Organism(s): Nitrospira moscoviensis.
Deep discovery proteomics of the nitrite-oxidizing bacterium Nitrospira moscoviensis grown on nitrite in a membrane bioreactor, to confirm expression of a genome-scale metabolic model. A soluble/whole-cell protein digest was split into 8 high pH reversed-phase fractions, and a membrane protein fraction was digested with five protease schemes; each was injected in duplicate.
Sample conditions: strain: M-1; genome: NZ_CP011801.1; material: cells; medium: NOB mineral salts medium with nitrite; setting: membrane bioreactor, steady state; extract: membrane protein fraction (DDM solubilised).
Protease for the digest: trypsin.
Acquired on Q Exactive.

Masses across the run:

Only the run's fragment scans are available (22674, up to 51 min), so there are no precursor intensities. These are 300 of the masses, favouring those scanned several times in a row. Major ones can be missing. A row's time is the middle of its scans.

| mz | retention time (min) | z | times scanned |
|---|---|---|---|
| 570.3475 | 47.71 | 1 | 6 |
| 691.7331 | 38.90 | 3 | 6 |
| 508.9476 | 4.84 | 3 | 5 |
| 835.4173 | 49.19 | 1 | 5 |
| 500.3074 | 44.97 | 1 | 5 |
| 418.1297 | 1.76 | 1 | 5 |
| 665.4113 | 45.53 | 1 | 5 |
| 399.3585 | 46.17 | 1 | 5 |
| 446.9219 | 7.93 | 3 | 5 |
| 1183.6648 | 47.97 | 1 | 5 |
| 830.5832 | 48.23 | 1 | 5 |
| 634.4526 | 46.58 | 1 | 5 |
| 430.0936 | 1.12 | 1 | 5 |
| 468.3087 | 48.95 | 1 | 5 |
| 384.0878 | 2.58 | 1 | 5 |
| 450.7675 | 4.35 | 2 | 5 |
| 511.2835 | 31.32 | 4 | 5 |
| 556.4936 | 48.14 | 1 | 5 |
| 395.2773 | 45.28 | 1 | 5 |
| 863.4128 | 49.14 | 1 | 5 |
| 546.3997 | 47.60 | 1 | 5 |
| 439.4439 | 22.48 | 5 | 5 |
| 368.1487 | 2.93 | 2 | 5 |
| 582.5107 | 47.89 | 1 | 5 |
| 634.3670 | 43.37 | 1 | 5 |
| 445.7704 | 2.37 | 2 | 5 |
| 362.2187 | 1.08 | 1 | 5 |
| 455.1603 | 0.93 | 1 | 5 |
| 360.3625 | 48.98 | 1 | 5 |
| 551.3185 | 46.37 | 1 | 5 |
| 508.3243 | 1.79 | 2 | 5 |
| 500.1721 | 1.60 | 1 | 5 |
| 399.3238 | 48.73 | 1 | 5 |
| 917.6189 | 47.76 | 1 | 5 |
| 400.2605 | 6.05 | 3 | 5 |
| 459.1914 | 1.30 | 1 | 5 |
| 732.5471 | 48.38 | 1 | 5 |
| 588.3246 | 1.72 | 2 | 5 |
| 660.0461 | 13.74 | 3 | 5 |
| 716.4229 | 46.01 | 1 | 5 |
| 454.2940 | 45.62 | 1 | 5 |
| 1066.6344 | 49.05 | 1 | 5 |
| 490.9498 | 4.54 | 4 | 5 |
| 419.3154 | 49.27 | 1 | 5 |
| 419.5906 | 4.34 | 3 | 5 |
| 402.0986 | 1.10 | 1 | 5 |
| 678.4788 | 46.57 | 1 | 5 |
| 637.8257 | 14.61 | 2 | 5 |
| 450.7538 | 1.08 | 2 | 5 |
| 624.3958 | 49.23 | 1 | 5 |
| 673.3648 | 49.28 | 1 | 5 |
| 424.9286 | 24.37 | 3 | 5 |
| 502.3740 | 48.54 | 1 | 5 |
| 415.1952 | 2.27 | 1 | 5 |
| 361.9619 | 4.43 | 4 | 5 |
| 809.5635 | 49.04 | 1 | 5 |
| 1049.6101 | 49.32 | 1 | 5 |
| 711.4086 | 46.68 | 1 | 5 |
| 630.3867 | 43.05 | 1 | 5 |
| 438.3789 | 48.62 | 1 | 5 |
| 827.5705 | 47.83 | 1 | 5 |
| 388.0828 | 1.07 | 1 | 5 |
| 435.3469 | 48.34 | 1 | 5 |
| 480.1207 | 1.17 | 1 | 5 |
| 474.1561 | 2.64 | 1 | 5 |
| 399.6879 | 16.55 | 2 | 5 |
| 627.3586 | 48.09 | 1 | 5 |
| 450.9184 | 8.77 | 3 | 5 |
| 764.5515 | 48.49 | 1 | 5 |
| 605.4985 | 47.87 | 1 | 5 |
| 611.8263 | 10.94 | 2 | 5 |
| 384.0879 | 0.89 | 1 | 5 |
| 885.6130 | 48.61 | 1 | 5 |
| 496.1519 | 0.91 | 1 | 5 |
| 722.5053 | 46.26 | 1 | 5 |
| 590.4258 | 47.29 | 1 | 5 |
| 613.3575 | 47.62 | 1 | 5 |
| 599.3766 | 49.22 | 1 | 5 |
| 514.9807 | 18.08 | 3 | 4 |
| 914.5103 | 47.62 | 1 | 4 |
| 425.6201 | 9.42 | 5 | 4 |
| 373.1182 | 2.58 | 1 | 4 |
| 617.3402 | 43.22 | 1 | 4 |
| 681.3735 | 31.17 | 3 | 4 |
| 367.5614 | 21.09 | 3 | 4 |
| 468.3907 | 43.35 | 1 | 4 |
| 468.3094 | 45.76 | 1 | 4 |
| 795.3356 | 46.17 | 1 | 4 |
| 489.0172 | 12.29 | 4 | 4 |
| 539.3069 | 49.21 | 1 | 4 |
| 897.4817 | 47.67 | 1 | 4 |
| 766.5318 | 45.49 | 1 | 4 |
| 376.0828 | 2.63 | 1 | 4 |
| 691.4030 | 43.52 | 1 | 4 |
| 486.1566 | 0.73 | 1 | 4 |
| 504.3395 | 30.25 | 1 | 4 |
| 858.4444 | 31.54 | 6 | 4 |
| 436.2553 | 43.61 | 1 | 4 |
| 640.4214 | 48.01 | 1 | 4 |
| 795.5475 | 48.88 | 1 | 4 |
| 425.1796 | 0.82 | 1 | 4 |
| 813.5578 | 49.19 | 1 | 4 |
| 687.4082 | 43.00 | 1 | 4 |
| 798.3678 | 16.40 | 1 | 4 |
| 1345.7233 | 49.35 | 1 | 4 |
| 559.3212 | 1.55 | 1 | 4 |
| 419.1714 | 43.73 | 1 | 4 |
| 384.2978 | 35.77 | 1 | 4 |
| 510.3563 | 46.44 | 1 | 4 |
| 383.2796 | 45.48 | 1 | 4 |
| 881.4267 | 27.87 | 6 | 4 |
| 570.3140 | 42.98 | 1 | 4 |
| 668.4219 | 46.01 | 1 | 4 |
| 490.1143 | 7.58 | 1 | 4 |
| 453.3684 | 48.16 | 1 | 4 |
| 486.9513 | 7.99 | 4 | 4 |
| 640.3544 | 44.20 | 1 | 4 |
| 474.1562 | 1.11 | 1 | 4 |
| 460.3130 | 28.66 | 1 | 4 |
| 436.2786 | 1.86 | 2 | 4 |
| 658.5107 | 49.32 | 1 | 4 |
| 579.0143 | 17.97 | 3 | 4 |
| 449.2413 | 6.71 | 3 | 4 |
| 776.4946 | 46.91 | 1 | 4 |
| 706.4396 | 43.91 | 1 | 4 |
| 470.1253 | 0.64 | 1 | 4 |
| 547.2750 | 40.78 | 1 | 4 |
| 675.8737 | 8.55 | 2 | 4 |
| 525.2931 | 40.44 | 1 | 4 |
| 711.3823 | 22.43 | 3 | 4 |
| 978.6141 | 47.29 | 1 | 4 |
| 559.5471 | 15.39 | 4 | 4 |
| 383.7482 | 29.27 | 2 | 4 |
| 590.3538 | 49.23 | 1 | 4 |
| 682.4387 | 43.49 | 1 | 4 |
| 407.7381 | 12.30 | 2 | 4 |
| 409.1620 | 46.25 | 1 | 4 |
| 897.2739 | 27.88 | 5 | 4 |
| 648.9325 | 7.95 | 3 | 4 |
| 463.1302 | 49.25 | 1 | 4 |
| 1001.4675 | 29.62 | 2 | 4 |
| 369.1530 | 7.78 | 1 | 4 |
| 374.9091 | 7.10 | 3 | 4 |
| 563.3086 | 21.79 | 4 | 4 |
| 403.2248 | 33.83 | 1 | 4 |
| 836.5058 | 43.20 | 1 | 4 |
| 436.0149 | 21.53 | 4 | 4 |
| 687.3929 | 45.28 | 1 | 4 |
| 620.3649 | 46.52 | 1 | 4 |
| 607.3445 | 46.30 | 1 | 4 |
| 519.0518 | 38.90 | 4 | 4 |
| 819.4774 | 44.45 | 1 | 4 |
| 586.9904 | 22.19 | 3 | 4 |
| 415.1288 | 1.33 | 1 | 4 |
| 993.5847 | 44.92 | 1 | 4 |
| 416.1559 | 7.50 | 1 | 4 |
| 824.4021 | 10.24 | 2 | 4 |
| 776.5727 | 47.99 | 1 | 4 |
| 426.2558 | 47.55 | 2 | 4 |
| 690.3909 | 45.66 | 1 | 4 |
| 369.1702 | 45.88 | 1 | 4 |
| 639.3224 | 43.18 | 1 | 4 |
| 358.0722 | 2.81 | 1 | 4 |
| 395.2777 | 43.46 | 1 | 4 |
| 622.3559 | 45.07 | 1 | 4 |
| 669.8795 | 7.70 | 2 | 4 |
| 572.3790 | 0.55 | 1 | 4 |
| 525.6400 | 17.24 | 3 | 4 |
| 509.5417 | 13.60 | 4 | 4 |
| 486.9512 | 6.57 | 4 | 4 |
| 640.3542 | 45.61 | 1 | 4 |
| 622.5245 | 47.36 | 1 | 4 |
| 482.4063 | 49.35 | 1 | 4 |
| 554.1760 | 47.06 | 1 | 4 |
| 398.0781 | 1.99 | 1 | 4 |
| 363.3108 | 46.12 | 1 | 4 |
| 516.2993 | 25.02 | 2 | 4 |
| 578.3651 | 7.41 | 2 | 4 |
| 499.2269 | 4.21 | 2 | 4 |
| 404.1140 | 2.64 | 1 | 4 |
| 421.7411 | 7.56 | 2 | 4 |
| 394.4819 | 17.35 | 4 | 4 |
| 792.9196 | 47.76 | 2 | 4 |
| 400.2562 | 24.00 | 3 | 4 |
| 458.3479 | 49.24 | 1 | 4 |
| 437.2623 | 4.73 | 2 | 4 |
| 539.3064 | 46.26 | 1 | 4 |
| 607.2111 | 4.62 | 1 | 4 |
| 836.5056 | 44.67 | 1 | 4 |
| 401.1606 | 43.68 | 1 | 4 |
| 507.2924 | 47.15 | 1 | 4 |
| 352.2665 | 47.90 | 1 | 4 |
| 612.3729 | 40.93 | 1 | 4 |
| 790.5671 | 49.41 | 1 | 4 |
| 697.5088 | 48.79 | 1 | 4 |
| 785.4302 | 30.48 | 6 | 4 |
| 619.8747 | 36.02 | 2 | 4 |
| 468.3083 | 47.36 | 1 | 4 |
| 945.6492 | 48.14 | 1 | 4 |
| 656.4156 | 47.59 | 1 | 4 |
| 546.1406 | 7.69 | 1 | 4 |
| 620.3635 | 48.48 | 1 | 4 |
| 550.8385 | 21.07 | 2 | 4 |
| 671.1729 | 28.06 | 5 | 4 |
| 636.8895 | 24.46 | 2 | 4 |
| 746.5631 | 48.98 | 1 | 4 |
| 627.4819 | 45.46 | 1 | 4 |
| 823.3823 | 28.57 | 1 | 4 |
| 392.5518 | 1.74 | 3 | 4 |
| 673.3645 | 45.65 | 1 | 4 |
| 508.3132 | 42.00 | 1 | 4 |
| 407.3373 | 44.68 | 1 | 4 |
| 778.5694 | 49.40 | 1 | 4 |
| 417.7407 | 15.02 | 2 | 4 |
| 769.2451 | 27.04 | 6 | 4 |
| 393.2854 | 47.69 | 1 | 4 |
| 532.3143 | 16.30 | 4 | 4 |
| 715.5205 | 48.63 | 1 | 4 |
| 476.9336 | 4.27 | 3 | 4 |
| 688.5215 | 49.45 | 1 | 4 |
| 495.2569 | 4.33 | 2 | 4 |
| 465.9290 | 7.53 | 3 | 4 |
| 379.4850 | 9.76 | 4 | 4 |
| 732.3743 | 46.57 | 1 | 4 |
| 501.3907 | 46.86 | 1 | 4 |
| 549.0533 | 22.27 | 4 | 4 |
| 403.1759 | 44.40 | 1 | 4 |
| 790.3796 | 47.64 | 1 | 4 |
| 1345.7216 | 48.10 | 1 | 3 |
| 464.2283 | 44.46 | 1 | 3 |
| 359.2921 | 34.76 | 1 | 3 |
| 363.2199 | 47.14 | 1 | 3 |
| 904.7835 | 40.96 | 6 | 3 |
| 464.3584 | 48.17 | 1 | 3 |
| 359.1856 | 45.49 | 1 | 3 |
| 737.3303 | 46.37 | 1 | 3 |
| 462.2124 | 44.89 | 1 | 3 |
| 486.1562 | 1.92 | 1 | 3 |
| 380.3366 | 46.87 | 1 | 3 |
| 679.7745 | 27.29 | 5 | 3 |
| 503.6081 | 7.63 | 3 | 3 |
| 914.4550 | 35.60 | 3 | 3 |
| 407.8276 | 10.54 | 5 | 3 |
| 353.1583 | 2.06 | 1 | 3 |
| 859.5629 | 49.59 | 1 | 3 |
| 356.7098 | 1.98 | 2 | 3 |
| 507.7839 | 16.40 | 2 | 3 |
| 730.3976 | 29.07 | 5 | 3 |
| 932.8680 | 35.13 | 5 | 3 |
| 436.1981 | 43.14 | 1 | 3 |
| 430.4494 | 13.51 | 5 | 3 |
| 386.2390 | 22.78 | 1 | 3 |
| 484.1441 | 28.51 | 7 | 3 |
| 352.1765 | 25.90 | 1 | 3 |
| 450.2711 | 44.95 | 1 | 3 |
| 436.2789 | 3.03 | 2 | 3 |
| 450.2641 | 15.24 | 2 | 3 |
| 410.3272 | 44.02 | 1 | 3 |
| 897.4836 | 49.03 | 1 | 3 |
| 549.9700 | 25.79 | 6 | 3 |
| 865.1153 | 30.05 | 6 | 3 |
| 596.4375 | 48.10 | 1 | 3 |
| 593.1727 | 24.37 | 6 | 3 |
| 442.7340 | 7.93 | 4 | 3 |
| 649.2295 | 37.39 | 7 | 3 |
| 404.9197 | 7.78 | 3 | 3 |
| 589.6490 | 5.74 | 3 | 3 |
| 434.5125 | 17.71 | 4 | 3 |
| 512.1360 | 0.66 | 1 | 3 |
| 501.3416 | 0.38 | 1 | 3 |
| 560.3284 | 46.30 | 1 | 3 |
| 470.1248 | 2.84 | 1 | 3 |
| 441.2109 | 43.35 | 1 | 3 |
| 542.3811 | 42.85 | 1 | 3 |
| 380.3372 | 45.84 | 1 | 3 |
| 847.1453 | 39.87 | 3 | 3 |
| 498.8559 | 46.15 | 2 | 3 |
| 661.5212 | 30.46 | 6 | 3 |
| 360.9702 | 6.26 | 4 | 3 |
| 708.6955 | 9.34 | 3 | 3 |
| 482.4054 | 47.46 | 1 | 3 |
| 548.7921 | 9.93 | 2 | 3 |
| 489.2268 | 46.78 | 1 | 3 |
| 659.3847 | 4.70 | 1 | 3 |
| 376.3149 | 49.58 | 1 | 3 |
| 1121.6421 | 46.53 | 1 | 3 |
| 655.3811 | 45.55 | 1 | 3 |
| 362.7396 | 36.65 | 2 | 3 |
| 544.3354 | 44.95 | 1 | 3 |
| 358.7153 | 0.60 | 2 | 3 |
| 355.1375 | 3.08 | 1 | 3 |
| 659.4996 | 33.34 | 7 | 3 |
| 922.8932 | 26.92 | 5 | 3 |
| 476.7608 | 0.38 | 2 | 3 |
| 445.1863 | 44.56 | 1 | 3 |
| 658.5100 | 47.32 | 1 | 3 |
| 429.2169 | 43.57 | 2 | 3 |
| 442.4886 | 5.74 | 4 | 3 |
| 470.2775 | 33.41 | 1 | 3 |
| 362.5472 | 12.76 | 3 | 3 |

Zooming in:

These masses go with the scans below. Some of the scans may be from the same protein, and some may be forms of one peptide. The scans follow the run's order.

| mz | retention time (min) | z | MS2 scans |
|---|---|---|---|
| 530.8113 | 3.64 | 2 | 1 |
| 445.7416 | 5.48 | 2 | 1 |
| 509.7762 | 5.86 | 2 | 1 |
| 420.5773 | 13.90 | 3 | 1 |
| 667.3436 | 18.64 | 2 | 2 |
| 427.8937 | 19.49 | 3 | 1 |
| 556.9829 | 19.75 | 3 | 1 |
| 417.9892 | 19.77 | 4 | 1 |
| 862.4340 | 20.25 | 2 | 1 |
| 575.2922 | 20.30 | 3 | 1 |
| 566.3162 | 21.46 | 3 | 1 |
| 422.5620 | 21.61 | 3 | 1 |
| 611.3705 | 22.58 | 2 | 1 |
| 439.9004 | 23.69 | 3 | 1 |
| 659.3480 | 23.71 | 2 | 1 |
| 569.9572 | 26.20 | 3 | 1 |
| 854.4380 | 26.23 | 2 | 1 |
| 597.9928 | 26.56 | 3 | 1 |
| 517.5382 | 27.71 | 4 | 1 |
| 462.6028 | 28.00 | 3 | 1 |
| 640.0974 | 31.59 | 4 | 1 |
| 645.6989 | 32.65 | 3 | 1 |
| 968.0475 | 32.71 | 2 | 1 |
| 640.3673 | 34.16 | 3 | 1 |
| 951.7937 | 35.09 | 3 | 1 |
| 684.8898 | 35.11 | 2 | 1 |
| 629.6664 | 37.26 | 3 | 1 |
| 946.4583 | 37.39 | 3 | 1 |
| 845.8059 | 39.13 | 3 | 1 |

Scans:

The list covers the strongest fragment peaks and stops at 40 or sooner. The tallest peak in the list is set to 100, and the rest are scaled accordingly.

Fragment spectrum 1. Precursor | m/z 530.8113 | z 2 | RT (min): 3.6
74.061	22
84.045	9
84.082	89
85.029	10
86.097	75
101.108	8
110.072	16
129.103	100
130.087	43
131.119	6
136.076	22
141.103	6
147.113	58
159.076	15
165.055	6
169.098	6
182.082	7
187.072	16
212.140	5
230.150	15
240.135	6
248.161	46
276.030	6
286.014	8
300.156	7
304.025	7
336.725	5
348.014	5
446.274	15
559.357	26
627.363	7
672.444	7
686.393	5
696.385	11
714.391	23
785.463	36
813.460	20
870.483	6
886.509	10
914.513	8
Top hit: LQRTGASVTK, probability 0.85
Source protein: Putative RsbT co-antagonist protein rsbRA (NITMOv2_2687, A0A0K2GE18)
Peak labels: imm(T) = 74.061, imm(Q-NH3) = 84.045, imm(K-NH3) = 84.082, imm(L/I) = 86.097, imm(K) = 101.108, y1-H2O = 129.103, y1-NH3 = 130.087, y1 = 147.113, y2-H2O = 230.150, y2 = 248.161, b6 = 627.363, a7 = 686.393, b7-H2O = 696.385, b7 = 714.391, a8 = 785.463, b8 = 813.460, a9 = 886.509, b9 = 914.513

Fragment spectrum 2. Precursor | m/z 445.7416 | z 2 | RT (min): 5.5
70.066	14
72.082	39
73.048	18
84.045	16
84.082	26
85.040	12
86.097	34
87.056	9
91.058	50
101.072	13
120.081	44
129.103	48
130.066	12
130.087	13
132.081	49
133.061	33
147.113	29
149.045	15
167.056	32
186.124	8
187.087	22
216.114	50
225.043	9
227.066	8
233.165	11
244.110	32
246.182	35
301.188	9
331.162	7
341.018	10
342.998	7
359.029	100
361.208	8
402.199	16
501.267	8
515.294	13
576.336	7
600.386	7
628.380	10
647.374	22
Top hit: GWASKDVK, probability 0.99
Source protein: 2-oxoglutarate:ferredoxin oxidoreductase, gamma subunit (forC, A0A0K2G856)
Peak labels: imm(V) = 72.082, imm(K-NH3) = 84.082, y1-H2O = 129.103, y1-NH3 = 130.087, y1 = 147.113, a2 = 216.114, b2 = 244.110, y2 = 246.182, int SKD = 331.162, y3 = 361.208, int ASKD = 402.199, y5 = 576.336, y6 = 647.374

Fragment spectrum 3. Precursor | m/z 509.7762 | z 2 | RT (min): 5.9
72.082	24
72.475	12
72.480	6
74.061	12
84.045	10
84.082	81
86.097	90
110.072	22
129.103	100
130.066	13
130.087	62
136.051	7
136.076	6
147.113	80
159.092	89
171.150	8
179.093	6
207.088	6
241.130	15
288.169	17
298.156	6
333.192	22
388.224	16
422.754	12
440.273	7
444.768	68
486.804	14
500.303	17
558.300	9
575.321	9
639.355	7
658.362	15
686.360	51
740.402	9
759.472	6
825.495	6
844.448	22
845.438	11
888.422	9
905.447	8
Top hit: ISRNSQWK, probability 0.98
Source protein: Lipoprotein (NITMOv2_3791, A0A0K2GGW7)
Peak labels: imm(Q-NH3) = 84.045, imm(K-NH3) = 84.082, imm(L/I) = 86.097, y1-H2O = 129.103, y1-NH3 = 130.087, y1 = 147.113, imm(W) = 159.092, y2 = 333.192, b5 = 558.300, a6 = 658.362, b6 = 686.360

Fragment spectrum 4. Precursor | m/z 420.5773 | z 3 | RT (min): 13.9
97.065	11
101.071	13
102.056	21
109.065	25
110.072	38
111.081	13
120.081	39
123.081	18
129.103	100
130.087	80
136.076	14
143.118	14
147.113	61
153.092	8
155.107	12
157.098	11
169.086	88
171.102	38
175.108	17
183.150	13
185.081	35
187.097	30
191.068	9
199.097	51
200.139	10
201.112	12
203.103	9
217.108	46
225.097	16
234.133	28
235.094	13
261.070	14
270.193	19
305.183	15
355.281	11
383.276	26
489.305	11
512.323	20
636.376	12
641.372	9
Top hit: RILEM[Oxidation]QNLVK, probability 0.90
Source protein: Putative Efflux transporter, membrane fusion protein (NITMOv2_4292, A0A0K2GIH5)
Peak labels: imm(Q) = 101.071, imm(E) = 102.056, y1-H2O = 129.103, y1-NH3 = 130.087, y1 = 147.113, b2 = 270.193, a3 = 355.281, b3 = 383.276, b4 = 512.323

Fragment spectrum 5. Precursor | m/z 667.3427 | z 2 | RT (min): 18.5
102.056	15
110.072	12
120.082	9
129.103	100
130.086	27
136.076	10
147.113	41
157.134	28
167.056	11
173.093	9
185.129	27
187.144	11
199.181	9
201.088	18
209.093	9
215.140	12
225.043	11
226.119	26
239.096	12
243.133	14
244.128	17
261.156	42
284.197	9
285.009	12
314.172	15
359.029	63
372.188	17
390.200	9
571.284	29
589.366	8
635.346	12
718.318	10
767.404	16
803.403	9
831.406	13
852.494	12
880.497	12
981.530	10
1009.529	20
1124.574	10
Top hit: GRLEDM[Oxidation]LLENK, probability 0.99
Source protein: Secreted protein (NITMOv2_4759, A0A0K2GJJ5)
Peak labels: imm(E) = 102.056, y1-H2O = 129.103, y1-NH3 = 130.086, y1 = 147.113, y2-NH3 = 244.128, y2 = 261.156, y3-H2O = 372.188, y3 = 390.200, b5 = 571.284, precursor-CH4SO²⁺ = 635.346, b6 = 718.318, b7-CH4SO = 767.404, b7 = 831.406, b9-CH4SO = 1009.529

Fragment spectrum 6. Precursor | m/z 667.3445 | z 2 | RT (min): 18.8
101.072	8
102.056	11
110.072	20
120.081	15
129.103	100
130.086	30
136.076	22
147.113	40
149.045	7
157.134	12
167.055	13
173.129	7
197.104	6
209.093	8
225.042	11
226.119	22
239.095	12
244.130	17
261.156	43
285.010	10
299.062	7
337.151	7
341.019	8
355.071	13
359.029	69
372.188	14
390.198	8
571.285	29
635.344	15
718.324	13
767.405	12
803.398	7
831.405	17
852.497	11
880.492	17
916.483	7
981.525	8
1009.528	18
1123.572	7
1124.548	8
Same precursor as scan 5 and at about the same time. The peaks in common include scan 5's b5, b6, b7, y1, y2 and y3.
Top hit: GRLEDM[Oxidation]LLENK, probability 0.99
Source protein: Secreted protein (NITMOv2_4759, A0A0K2GJJ5)
Peak labels: imm(E) = 102.056, y1-H2O = 129.103, y1-NH3 = 130.086, y1 = 147.113, b2-NH3 = 197.104, y2-NH3 = 244.130, y2 = 261.156, y3-H2O = 372.188, y3 = 390.198, b5 = 571.285, precursor-CH4SO²⁺ = 635.344, b6 = 718.324, b7-CH4SO = 767.405, b7 = 831.405, b8-CH4SO = 880.492, b9-CH4SO = 1009.528, b10-CH4SO = 1123.572

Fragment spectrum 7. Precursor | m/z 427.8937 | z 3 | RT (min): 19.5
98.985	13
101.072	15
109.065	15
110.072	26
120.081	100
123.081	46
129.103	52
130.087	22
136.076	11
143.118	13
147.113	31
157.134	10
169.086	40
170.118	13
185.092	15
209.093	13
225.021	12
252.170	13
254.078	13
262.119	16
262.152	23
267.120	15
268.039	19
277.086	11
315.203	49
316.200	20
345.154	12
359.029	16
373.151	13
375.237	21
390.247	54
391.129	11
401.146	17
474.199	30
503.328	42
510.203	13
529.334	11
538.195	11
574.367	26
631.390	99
Top hit: M[Oxidation]EGGFLGALSRK, probability 0.99
Source protein: TIGR00266 family protein (NITMOv2_4561, A0A0K2GJ25)
Peak labels: imm(F) = 120.081, y1-H2O = 129.103, y1-NH3 = 130.087, y1 = 147.113, y4²⁺ = 252.170, int GGF = 262.119, b2 = 277.086, y6²⁺ = 316.200, y3 = 390.247, b4 = 391.129, b5-CH4SO = 474.199, y4 = 503.328, a5 = 510.203, b5 = 538.195, y5 = 574.367, y6 = 631.390

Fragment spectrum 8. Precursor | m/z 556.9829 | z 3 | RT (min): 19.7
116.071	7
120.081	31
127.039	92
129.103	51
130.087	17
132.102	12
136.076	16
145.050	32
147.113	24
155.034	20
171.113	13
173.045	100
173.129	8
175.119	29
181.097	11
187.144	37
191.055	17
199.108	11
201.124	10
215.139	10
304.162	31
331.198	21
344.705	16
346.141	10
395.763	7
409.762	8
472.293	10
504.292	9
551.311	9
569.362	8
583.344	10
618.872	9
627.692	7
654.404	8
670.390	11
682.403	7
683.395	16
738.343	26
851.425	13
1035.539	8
Top hit: RARHIALISFAEER, probability 0.99
Source protein: Small ribosomal subunit protein bS18 (rpsR, A0A0K2G8B0)
Peak labels: imm(F) = 120.081, y1 = 175.119, y2 = 304.162, b6-NH3²⁺ = 344.705, b7²⁺ = 409.762, precursor-NH3³⁺ = 551.311, b10²⁺ = 583.344, b11²⁺ = 618.872, b12²⁺ = 683.395, y6 = 738.343, y7 = 851.425, y9 = 1035.539

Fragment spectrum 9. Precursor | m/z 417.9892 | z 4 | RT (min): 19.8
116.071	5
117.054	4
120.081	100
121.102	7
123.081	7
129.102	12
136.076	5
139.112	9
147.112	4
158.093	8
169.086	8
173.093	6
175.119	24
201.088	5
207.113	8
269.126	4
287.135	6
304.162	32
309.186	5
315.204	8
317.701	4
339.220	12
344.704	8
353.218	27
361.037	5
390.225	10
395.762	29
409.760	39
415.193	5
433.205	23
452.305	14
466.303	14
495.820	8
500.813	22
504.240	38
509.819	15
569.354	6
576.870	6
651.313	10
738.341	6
Same neutral mass as scan 8, in a different charge state and at about the same time. Shared peaks include that scan's b7²⁺, y1, y2 and y6.
Top hit: RARHIALISFAEER, probability 0.99
Source protein: Small ribosomal subunit protein bS18 (rpsR, A0A0K2G8B0)
Peak labels: imm(F) = 120.081, y1-NH3 = 158.093, int AE-CO = 173.093, y1 = 175.119, int AE = 201.088, y2-NH3 = 287.135, y2 = 304.162, b5-NH3²⁺ = 309.186, b5²⁺ = 317.701, b6-NH3²⁺ = 344.704, b6²⁺ = 353.218, b7²⁺ = 409.760, y3-H2O = 415.193, y3 = 433.205, b8²⁺ = 466.303, b9-H2O²⁺ = 500.813, y4 = 504.240, b9²⁺ = 509.819, y5 = 651.313, y6 = 738.341

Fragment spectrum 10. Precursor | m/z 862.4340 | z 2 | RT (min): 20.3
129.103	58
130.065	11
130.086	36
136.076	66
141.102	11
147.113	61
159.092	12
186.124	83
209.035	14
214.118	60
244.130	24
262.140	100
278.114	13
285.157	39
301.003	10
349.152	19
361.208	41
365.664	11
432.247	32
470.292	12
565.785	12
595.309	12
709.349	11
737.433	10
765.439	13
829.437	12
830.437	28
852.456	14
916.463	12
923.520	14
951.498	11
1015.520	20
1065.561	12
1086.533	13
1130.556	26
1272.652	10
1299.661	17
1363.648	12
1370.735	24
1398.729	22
Top hit: NVAVM[Oxidation]RAAWNYAVDK, probability 0.99
Source protein: 2-oxoglutarate:ferredoxin oxidoreductase, gamma subunit (forC, A0A0K2G856)
Peak labels: y1-H2O = 129.103, y1-NH3 = 130.086, imm(Y) = 136.076, y1 = 147.113, imm(W) = 159.092, a2 = 186.124, b2 = 214.118, y2-H2O = 244.130, y2 = 262.140, int NY = 278.114, b3 = 285.157, int NYA = 349.152, y3 = 361.208, y4 = 432.247, y5 = 595.309, y6 = 709.349, b8-CH4SO = 765.439, b8 = 829.437, precursor-CH4SO²⁺ = 830.437, b9 = 1015.520, b10-CH4SO = 1065.561, b12-CH4SO = 1299.661, b12 = 1363.648, b13-CH4SO = 1398.729

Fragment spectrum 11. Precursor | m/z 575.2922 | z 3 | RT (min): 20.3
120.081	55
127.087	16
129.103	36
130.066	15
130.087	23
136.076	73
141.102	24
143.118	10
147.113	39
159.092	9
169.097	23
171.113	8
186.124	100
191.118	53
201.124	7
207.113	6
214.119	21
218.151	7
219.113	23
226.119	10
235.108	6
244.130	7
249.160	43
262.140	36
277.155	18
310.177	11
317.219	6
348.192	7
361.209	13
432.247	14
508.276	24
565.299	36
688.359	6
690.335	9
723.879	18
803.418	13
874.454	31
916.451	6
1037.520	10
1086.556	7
Same neutral mass as scan 10, at another charge and at about the same time. The peaks in common include scan 10's b2, y1, y2, y3 and y4.
Top hit: NVAVM[Oxidation]RAAWNYAVDK, probability 0.90
Source protein: 2-oxoglutarate:ferredoxin oxidoreductase, gamma subunit (forC, A0A0K2G856)
Peak labels: y1-H2O = 129.103, y1-NH3 = 130.087, imm(Y) = 136.076, y1 = 147.113, imm(W) = 159.092, a2 = 186.124, b2 = 214.119, y2-H2O = 244.130, y2 = 262.140, y3 = 361.209, y4 = 432.247

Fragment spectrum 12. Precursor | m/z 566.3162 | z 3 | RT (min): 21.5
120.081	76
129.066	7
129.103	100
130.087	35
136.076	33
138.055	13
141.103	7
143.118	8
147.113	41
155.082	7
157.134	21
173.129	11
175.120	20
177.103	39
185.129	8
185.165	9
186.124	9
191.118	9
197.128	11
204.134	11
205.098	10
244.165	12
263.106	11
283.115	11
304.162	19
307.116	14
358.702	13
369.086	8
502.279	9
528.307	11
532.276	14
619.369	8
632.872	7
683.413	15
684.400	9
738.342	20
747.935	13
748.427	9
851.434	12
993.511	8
Top hit: unknown

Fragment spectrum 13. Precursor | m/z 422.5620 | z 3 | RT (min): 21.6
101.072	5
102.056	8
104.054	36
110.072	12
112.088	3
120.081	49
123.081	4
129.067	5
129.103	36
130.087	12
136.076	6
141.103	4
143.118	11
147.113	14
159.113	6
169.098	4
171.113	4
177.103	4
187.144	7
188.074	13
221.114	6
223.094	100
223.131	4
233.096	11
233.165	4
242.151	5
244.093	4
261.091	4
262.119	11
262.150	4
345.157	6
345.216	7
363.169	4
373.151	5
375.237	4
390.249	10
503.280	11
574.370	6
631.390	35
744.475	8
Relative to scan 7, the neutral mass is about 16.00 Da lighter. Shared peaks include that scan's y1, y3, y5 and y6. Shifted by that mass: scan 7's b2 to 261.091.
Top hit: MEGGFLGALSRK, probability 0.99
Source protein: TIGR00266 family protein (NITMOv2_4561, A0A0K2GJ25)
Peak labels: imm(E) = 102.056, imm(M) = 104.054, imm(R-NH3) = 112.088, imm(F) = 120.081, y1-H2O = 129.103, y1-NH3 = 130.087, y1 = 147.113, a2 = 233.096, int LGA = 242.151, int EGG = 244.093, b2 = 261.091, int GGF = 262.119, y3 = 390.249, y5 = 574.370, y6 = 631.390, y7 = 744.475

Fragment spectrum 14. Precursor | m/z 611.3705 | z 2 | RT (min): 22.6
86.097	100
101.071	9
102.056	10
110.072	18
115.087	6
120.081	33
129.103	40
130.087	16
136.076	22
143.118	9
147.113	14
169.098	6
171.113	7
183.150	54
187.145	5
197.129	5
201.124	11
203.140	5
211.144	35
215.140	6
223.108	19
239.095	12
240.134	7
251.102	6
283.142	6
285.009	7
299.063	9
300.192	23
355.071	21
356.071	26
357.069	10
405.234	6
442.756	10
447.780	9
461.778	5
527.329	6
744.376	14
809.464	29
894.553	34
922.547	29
Top hit: LGVTRPANLPIA, probability 0.75
Source protein: Nif-specific regulatory protein NifA (nifA, A0A0K2GIZ6), if the peptide is right
Peak labels: imm(L/I) = 86.097, a2 = 143.118, b2 = 171.113, y2 = 203.140, int PAN = 283.142, y3 = 300.192, b8²⁺ = 405.234, b9²⁺ = 461.778, b5 = 527.329, b8 = 809.464, a9 = 894.553, b9 = 922.547

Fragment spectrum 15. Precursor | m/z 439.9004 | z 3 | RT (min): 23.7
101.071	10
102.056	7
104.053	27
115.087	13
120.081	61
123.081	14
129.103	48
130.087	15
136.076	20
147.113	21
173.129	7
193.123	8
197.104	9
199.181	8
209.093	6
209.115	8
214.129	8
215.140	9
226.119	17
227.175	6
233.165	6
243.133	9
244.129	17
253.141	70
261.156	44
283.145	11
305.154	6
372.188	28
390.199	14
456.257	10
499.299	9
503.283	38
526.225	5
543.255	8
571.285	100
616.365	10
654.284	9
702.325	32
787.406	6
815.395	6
Against scan 5, the neutral mass is about 15.99 Da lighter. Recurring here: scan 5's b5, y1, y2 and y3. Shifted by that mass: that scan's b6 to 702.325.
Top hit: GRLEDMLLENK, probability 0.99
Source protein: Secreted protein (NITMOv2_4759, A0A0K2GJJ5)
Peak labels: imm(E) = 102.056, imm(M) = 104.053, y1-H2O = 129.103, y1-NH3 = 130.087, y1 = 147.113, b2-NH3 = 197.104, int LL-CO = 199.181, b2 = 214.129, int LE-CO = 215.140, int LL = 227.175, int LE = 243.133, y2-NH3 = 244.129, y2 = 261.156, y3-H2O = 372.188, y3 = 390.199, b4 = 456.257, y4 = 503.283, b5 = 571.285, y5 = 616.365, b6 = 702.325

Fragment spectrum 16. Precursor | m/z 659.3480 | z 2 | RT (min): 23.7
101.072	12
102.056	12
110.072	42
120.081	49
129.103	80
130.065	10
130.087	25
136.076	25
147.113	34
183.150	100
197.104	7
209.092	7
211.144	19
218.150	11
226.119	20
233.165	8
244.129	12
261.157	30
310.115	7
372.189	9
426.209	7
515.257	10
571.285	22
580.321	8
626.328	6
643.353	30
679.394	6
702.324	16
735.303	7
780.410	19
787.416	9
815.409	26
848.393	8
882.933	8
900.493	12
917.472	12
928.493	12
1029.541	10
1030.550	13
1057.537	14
The same neutral mass as scan 15, in a different charge state and at about the same time. Recurring here: that scan's b5, b6, y1 and y2.
Top hit: GRLEDMLLENK, probability 0.99
Source protein: Secreted protein (NITMOv2_4759, A0A0K2GJJ5)
Peak labels: imm(E) = 102.056, y1-H2O = 129.103, y1-NH3 = 130.087, y1 = 147.113, b2-NH3 = 197.104, y2-NH3 = 244.129, y2 = 261.157, y3-H2O = 372.189, b5 = 571.285, b6 = 702.324, a7 = 787.416, b7 = 815.409, a8 = 900.493, b8 = 928.493, a9 = 1029.541, b9 = 1057.537

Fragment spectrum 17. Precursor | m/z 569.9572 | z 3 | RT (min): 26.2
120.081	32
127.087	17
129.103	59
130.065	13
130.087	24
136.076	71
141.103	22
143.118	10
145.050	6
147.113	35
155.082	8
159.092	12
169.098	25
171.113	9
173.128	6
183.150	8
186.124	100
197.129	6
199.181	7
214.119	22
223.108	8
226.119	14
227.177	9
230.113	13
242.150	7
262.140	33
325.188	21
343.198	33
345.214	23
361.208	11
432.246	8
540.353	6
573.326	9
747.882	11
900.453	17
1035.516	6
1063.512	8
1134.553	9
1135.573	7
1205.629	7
Relative to scan 10, this peptide measures about 16.00 Da lighter. Recurring here: scan 10's b2, y1, y2, y3 and y4.
Top hit: NVAVMRAAWNYAVDK, probability 0.90
Source protein: 2-oxoglutarate:ferredoxin oxidoreductase, gamma subunit (forC, A0A0K2G856)
Peak labels: y1-H2O = 129.103, y1-NH3 = 130.087, imm(Y) = 136.076, int VA-CO = 143.118, y1 = 147.113, imm(W) = 159.092, int VA = 171.113, a2 = 186.124, b2 = 214.119, y2 = 262.140, y3-H2O = 343.198, y3 = 361.208, y4 = 432.246, y13²⁺ = 747.882

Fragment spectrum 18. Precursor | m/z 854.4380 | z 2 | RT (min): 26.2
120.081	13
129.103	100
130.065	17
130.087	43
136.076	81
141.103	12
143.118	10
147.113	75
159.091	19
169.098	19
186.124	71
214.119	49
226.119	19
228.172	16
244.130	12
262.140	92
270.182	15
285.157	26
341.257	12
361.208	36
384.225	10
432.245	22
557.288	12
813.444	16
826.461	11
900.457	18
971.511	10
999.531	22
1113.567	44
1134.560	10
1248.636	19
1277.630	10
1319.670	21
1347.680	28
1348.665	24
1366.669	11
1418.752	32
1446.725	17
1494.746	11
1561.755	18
Same neutral mass as scan 17, at another charge and at about the same time. Recurring here: scan 17's b2, y1, y2, y3 and y4.
Top hit: NVAVMRAAWNYAVDK, probability 0.99
Source protein: 2-oxoglutarate:ferredoxin oxidoreductase, gamma subunit (forC, A0A0K2G856)
Peak labels: y1-H2O = 129.103, y1-NH3 = 130.087, imm(Y) = 136.076, y1 = 147.113, imm(W) = 159.091, a2 = 186.124, b2 = 214.119, y2-H2O = 244.130, y2 = 262.140, int VAV = 270.182, b3 = 285.157, y3 = 361.208, b4 = 384.225, y4 = 432.245, b10²⁺ = 557.288, b8 = 813.444, b9 = 999.531, b10 = 1113.567, a12 = 1319.670, b12 = 1347.680, b13 = 1446.725, y13 = 1494.746, b14 = 1561.755

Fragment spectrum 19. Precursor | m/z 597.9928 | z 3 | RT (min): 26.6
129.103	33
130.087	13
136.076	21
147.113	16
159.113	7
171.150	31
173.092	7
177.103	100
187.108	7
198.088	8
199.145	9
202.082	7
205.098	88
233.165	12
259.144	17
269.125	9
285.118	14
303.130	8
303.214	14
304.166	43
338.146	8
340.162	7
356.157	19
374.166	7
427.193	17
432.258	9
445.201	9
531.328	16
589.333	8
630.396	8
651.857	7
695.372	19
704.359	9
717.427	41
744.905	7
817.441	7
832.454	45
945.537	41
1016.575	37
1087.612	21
Top hit: GFVVSGGTAALDSVVERK, probability 0.99
Source protein: 2-oxoglutarate:ferredoxin oxidoreductase, gamma subunit (forC, A0A0K2G856)
Peak labels: y1-H2O = 129.103, y1-NH3 = 130.087, y1 = 147.113, int VS-CO = 159.113, int VV-CO = 171.150, int TA = 173.092, a2 = 177.103, int VS = 187.108, int VV = 199.145, int SGG = 202.082, b2 = 205.098, int SGGT = 303.130, y2 = 303.214, b3 = 304.166, y3 = 432.258, y4 = 531.328, y5 = 630.396, y13²⁺ = 651.857, y14²⁺ = 695.372, y6 = 717.427, y15²⁺ = 744.905, y7 = 832.454, y8 = 945.537, y9 = 1016.575, y10 = 1087.612

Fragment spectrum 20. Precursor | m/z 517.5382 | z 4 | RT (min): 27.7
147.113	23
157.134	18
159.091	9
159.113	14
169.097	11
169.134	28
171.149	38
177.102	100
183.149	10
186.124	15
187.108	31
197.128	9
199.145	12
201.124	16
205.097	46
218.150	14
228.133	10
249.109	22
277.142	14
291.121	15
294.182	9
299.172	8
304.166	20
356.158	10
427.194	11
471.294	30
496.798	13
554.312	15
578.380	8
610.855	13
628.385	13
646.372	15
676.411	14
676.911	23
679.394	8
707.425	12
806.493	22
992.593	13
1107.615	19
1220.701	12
Against scan 19, the neutral mass is about 275.17 Da heavier. Recurring here: scan 19's b2, b3 and y1. Shifted by that mass: that scan's y2 to 578.380 (y4 here), y3 to 707.425 (y5 here), y4 to 806.493 (y6 here), y6 to 992.593 (y8 here), y7 to 1107.615 (y9 here).
Top hit: GFVVSGGTAALDSVVERKFK, probability 0.99
Source protein: 2-oxoglutarate:ferredoxin oxidoreductase, gamma subunit (forC, A0A0K2G856)
Peak labels: y1 = 147.113, int VS-CO = 159.113, int VS-H2O = 169.097, int VV-CO = 171.149, a2 = 177.102, int VS = 187.108, int VV = 199.145, b2 = 205.097, y2 = 294.182, b3 = 304.166, y8²⁺ = 496.798, y9²⁺ = 554.312, y4 = 578.380, y10²⁺ = 610.855, y11²⁺ = 646.372, y5 = 707.425, y6 = 806.493, y8 = 992.593, y9 = 1107.615, y10 = 1220.701

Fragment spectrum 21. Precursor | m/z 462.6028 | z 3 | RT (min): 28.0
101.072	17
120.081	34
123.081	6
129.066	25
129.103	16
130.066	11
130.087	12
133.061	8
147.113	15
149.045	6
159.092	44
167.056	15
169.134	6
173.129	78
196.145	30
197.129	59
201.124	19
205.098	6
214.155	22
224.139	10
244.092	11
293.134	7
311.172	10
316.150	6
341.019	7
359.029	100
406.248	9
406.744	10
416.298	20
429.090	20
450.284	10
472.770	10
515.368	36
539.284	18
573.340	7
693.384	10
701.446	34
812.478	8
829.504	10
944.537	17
Top hit: QISIDQWVRLK, probability 0.99
Source protein: Secreted protein (NITMOv2_4759, A0A0K2GJJ5)
Peak labels: a1 = 101.072, y1-H2O = 129.103, y1-NH3 = 130.087, y1 = 147.113, imm(W) = 159.092, a2 = 214.155, b2-H2O = 224.139, b3-H2O = 311.172, int SID = 316.150, y6-NH3²⁺ = 406.744, y3 = 416.298, y7²⁺ = 472.770, y4 = 515.368, b5-H2O = 539.284, y5 = 701.446, y6-NH3 = 812.478, y6 = 829.504, y7 = 944.537

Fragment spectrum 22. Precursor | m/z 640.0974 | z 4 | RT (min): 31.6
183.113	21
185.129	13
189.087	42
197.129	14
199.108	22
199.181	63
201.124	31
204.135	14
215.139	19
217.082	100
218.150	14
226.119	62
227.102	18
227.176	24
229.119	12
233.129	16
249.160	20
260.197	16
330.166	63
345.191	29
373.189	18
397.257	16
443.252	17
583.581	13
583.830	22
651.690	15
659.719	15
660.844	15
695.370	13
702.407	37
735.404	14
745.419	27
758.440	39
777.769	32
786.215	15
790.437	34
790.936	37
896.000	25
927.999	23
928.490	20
Top hit: SEILYPGAFPM[Oxidation]VRIELAAGEHIK, probability 0.90
Source protein: TIGR00266 family protein (NITMOv2_4561, A0A0K2GJ25)
Peak labels: a2 = 189.087, b2 = 217.082, int PGA = 226.119, y2 = 260.197, b3 = 330.166, int PGAF = 373.189, y3 = 397.257, b4 = 443.252, y14-CH4SO²⁺ = 758.440, y14²⁺ = 790.437, y14²⁺+i = 790.936, y17-CH4SO²⁺ = 896.000, y17²⁺ = 927.999

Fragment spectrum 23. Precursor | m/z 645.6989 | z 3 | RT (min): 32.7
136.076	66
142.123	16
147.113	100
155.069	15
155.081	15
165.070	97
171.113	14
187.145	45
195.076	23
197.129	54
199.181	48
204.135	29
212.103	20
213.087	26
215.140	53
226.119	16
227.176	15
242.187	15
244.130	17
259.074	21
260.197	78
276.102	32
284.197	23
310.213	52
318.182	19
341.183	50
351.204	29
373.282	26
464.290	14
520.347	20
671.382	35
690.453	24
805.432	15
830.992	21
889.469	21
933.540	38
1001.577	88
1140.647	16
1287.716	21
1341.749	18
Top hit: M[Oxidation]QSLSRGLLGGEGLFILK, probability 0.90
Source protein: TIGR00266 family protein (NITMOv2_4561, A0A0K2GJ25)
Peak labels: y1 = 147.113, y3²⁺ = 187.145, b2-CH4SO = 212.103, y2-H2O = 242.187, b2-NH3 = 259.074, y2 = 260.197, b2 = 276.102, int GLL = 284.197, int GLF = 318.182, y3 = 373.282, y4 = 520.347, y6 = 690.453, y9 = 933.540

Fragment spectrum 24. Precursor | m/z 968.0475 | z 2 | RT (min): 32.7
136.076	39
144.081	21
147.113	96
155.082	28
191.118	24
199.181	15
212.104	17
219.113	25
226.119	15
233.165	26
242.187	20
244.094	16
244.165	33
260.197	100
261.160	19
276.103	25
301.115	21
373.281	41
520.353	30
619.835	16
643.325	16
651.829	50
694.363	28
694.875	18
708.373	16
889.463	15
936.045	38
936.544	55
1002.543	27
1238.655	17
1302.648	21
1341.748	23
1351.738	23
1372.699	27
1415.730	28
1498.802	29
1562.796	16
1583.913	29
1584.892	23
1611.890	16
Same neutral mass as scan 23, at another charge and at about the same time. Recurring here: scan 23's b2, y1, y2, y3 and y4.
Top hit: M[Oxidation]QSLSRGLLGGEGLFILK, probability 0.90
Source protein: TIGR00266 family protein (NITMOv2_4561, A0A0K2GJ25)
Peak labels: y1 = 147.113, b2-CH4SO = 212.104, int LF-CO = 233.165, y2-H2O = 242.187, int GGE = 244.094, y2 = 260.197, int LF = 261.160, b2 = 276.103, int GGEG = 301.115, y3 = 373.281, y4 = 520.353, b13-NH3²⁺ = 643.325, b13²⁺ = 651.829, b14²⁺ = 708.373, b8 = 889.463, precursor-CH4SO²⁺ = 936.045, precursor-CH4SO²⁺+i = 936.544, b9 = 1002.543, b13-CH4SO = 1238.655, b13 = 1302.648, b14-CH4SO = 1351.738, b14 = 1415.730, b15-CH4SO = 1498.802, b15 = 1562.796, b16-CH4SO = 1611.890

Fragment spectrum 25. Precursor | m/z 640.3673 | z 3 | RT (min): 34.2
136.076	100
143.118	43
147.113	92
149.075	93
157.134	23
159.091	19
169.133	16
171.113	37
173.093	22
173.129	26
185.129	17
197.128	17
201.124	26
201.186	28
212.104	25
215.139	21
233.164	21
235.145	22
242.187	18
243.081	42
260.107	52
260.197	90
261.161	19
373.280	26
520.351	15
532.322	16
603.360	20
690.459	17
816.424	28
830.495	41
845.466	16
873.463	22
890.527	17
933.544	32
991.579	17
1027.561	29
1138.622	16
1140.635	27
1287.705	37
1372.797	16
Relative to scan 23, the neutral mass is about 15.99 Da lighter. The peaks in common include scan 23's y1, y2, y3, y4, y6 and y9. Moved by the same mass: that scan's b2 to 260.107.
Top hit: MQSLSRGLLGGEGLFILK, probability 0.90
Source protein: TIGR00266 family protein (NITMOv2_4561, A0A0K2GJ25)
Peak labels: y1 = 147.113, y2-H2O = 242.187, b2-NH3 = 243.081, b2 = 260.107, y2 = 260.197, y3 = 373.280, y4 = 520.351, y6 = 690.459, y16²⁺ = 830.495, a8 = 845.466, b8 = 873.463, y9 = 933.544

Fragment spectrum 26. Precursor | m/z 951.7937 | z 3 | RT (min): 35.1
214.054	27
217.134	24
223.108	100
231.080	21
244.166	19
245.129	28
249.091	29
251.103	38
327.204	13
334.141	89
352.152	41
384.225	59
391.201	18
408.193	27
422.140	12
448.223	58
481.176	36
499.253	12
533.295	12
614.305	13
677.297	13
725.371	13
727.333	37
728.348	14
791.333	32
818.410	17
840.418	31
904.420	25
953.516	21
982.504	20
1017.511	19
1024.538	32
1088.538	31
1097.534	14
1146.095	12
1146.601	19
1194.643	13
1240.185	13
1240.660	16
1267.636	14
Top hit: SYTM[Oxidation]PFYFGLKEDGIALINNDGPM[Oxidation]K, probability 0.90
Source protein: 2-oxoglutarate:ferredoxin oxidoreductase, gamma subunit (forC, A0A0K2G856)
Peak labels: int PF-CO = 217.134, a2 = 223.108, int TM[Oxidation]-H2O = 231.080, int PF = 245.129, int TM[Oxidation] = 249.091, b2 = 251.103, y3-CH4SO = 327.204, b3-H2O = 334.141, b3 = 352.152, y4-CH4SO = 384.225, y3 = 391.201, int PFY = 408.193, y4 = 448.223, b4-H2O = 481.176, y5-CH4SO = 499.253, y6 = 677.297, int PFYFGL = 725.371, y7-CH4SO = 727.333, y7 = 791.333, y8-CH4SO = 840.418, y8 = 904.420, y9 = 1017.511, y10-CH4SO = 1024.538, y10 = 1088.538, y12-CH4SO = 1194.643

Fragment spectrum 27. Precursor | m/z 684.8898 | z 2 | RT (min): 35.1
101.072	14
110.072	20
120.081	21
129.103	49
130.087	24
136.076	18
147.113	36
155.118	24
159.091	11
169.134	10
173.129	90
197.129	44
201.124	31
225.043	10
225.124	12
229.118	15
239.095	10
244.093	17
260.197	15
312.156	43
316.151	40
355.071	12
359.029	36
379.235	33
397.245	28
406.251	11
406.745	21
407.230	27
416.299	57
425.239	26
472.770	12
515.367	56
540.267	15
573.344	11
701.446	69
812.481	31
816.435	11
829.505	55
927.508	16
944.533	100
Against scan 21, the neutral mass is about 17.02 Da lighter. Recurring here: that scan's y1, y3, y4, y5, y6, y7 and y7²⁺.
Top hit: [Gln->pyro-Glu]-QISIDQWVRLK, probability 0.99
Source protein: Secreted protein (NITMOv2_4759, A0A0K2GJJ5)
Peak labels: imm(Q) = 101.072, y1-H2O = 129.103, y1-NH3 = 130.087, y1 = 147.113, imm(W) = 159.091, int IS-CO = 173.129, a2 = 197.129, int IS = 201.124, b2 = 225.124, int ID = 229.118, int DQ = 244.093, y2 = 260.197, b3 = 312.156, int SID = 316.151, a4 = 397.245, y6-NH3²⁺ = 406.745, b4-H2O = 407.230, y3 = 416.299, b4 = 425.239, y7²⁺ = 472.770, y4 = 515.367, b5 = 540.267, y5 = 701.446, y6-NH3 = 812.481, y6 = 829.505, y7-NH3 = 927.508, y7 = 944.533

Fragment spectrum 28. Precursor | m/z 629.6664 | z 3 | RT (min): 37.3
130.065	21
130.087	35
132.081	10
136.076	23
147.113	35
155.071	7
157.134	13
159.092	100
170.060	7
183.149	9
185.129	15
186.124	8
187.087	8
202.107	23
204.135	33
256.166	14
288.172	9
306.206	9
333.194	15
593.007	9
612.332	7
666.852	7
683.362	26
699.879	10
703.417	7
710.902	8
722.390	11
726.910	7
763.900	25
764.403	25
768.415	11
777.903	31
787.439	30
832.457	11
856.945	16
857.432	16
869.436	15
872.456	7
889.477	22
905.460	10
Top hit: no reliable match

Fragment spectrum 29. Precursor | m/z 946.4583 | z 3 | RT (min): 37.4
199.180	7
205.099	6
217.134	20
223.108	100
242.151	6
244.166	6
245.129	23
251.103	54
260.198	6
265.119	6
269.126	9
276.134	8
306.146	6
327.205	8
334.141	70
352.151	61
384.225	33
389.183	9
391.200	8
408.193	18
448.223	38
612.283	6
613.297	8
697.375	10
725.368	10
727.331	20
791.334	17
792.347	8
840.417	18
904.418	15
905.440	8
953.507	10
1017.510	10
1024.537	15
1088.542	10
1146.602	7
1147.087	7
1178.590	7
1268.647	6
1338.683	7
Against scan 26, the neutral mass is about 16.01 Da lighter. Recurring here: that scan's b2, b3, y3, y4, y7, y8, y9 and y10.
Top hit: SYTMPFYFGLKEDGIALINNDGPM[Oxidation]K, probability 0.90
Source protein: 2-oxoglutarate:ferredoxin oxidoreductase, gamma subunit (forC, A0A0K2G856)
Peak labels: int FG = 205.099, int PF-CO = 217.134, a2 = 223.108, int GIA = 242.151, int PF = 245.129, b2 = 251.103, int YT = 265.119, y3-CH4SO = 327.205, b3-H2O = 334.141, b3 = 352.151, y4-CH4SO = 384.225, y3 = 391.200, int PFY = 408.193, y4 = 448.223, int PFYFG = 612.283, y6-CH4SO = 613.297, int PFYFGL = 725.368, y7 = 791.334, y8-CH4SO = 840.417, y8 = 904.418, y9-CH4SO = 953.507, y9 = 1017.510, y10-CH4SO = 1024.537, y10 = 1088.542

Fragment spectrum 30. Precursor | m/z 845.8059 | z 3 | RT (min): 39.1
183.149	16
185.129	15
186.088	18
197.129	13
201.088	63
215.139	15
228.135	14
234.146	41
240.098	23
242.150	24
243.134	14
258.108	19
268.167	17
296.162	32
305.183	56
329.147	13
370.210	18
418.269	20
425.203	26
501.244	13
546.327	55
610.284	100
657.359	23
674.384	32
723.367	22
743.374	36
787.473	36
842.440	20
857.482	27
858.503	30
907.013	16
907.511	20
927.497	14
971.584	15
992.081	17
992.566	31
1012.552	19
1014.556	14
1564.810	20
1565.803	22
Top hit: [Gln->pyro-Glu]-QLAEQGLVSQRELELAIQGAIASK, probability 0.90
Source protein: Putative Efflux transporter, membrane fusion protein (NITMOv2_4292, A0A0K2GIH5)
Peak labels: int LA = 185.129, int QG = 186.088, a2 = 197.129, int AE = 201.088, int EL-CO = 215.139, y2 = 234.146, int EQ-H2O = 240.098, int IQ = 242.150, int EL = 243.134, int EQ = 258.108, a3 = 268.167, b3 = 296.162, y3 = 305.183, int AEQ = 329.147, int AIQG = 370.210, y4 = 418.269, b4 = 425.203, int SQRE = 501.244, y6 = 546.327, b6 = 610.284, y7-NH3 = 657.359, y7 = 674.384, b7 = 723.367, y8 = 787.473, y16²⁺ = 857.482, y9 = 858.503, y17²⁺ = 907.013, y17²⁺+i = 907.511, y10 = 971.584, y19²⁺ = 992.081, b14 = 1564.810, b14+i = 1565.803

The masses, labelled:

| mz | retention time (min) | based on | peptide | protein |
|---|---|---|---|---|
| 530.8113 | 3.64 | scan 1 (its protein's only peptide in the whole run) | LQRTGASVTK | Putative RsbT co-antagonist protein rsbRA (A0A0K2GE18) (rests on one peptide) |
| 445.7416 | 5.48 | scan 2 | GWASKDVK | forC |
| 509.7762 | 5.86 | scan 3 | ISRNSQWK | Lipoprotein (A0A0K2GGW7) |
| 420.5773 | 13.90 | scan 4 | RILEM[Oxidation]QNLVK | Putative Efflux transporter, membrane fusion protein (A0A0K2GIH5) |
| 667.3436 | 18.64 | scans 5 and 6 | GRLEDM[Oxidation]LLENK | Secreted protein (A0A0K2GJJ5) |
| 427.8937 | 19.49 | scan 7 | M[Oxidation]EGGFLGALSRK | TIGR00266 family protein (A0A0K2GJ25) |
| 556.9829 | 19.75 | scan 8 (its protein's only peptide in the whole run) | RARHIALISFAEER | rpsR (rests on one peptide) |
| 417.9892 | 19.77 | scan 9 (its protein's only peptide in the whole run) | RARHIALISFAEER | rpsR (rests on one peptide) |
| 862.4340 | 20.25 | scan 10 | NVAVM[Oxidation]RAAWNYAVDK | forC |
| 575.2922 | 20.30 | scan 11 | NVAVM[Oxidation]RAAWNYAVDK | forC |
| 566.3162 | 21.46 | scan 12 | unlabelled | - |
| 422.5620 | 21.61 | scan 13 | MEGGFLGALSRK | TIGR00266 family protein (A0A0K2GJ25) |
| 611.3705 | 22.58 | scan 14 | LGVTRPANLPIA (uncertain) | nifA, if the peptide is right |
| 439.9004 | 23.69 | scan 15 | GRLEDMLLENK | Secreted protein (A0A0K2GJJ5) |
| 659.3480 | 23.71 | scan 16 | GRLEDMLLENK | Secreted protein (A0A0K2GJJ5) |
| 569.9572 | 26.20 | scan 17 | NVAVMRAAWNYAVDK | forC |
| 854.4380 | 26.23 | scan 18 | NVAVMRAAWNYAVDK | forC |
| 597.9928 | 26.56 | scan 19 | GFVVSGGTAALDSVVERK | forC |
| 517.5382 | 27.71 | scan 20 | GFVVSGGTAALDSVVERKFK | forC |
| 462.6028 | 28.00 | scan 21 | QISIDQWVRLK | Secreted protein (A0A0K2GJJ5) |
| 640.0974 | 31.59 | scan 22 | SEILYPGAFPM[Oxidation]VRIELAAGEHIK | TIGR00266 family protein (A0A0K2GJ25) |
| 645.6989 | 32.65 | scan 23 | M[Oxidation]QSLSRGLLGGEGLFILK | TIGR00266 family protein (A0A0K2GJ25) |
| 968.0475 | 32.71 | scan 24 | M[Oxidation]QSLSRGLLGGEGLFILK | TIGR00266 family protein (A0A0K2GJ25) |
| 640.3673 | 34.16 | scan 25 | MQSLSRGLLGGEGLFILK | TIGR00266 family protein (A0A0K2GJ25) |
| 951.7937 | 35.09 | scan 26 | SYTM[Oxidation]PFYFGLKEDGIALINNDGPM[Oxidation]K | forC |
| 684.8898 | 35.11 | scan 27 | [Gln->pyro-Glu]-QISIDQWVRLK | Secreted protein (A0A0K2GJJ5) |
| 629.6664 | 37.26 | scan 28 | unlabelled | - |
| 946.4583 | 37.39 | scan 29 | SYTMPFYFGLKEDGIALINNDGPM[Oxidation]K | forC |
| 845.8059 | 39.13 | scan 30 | [Gln->pyro-Glu]-QLAEQGLVSQRELELAIQGAIASK | Putative Efflux transporter, membrane fusion protein (A0A0K2GIH5) |

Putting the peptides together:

- Scans 2, 10, 11, 17, 18, 19, 20, 26 and 29: 5 peptides of 2-oxoglutarate:ferredoxin oxidoreductase, gamma subunit (forC, A0A0K2G856). These scans cover residues 86-110, 177-196 and 205-227 of its 239 residues.
- Scans 4 and 30: 2 peptides of Putative Efflux transporter, membrane fusion protein (NITMOv2_4292, A0A0K2GIH5). These scans cover residues 161-170 and 213-236 of its 478 residues.
- Scans 5, 6, 15, 16, 21 and 27: 2 peptides of Secreted protein (NITMOv2_4759, A0A0K2GJJ5). These scans cover residues 33-54 of its 491 residues.
- Scans 7, 13, 22, 23, 24 and 25: 3 peptides of TIGR00266 family protein (NITMOv2_4561, A0A0K2GJ25). These scans cover residues 3-25, 44-55 and 117-134 of its 227 residues.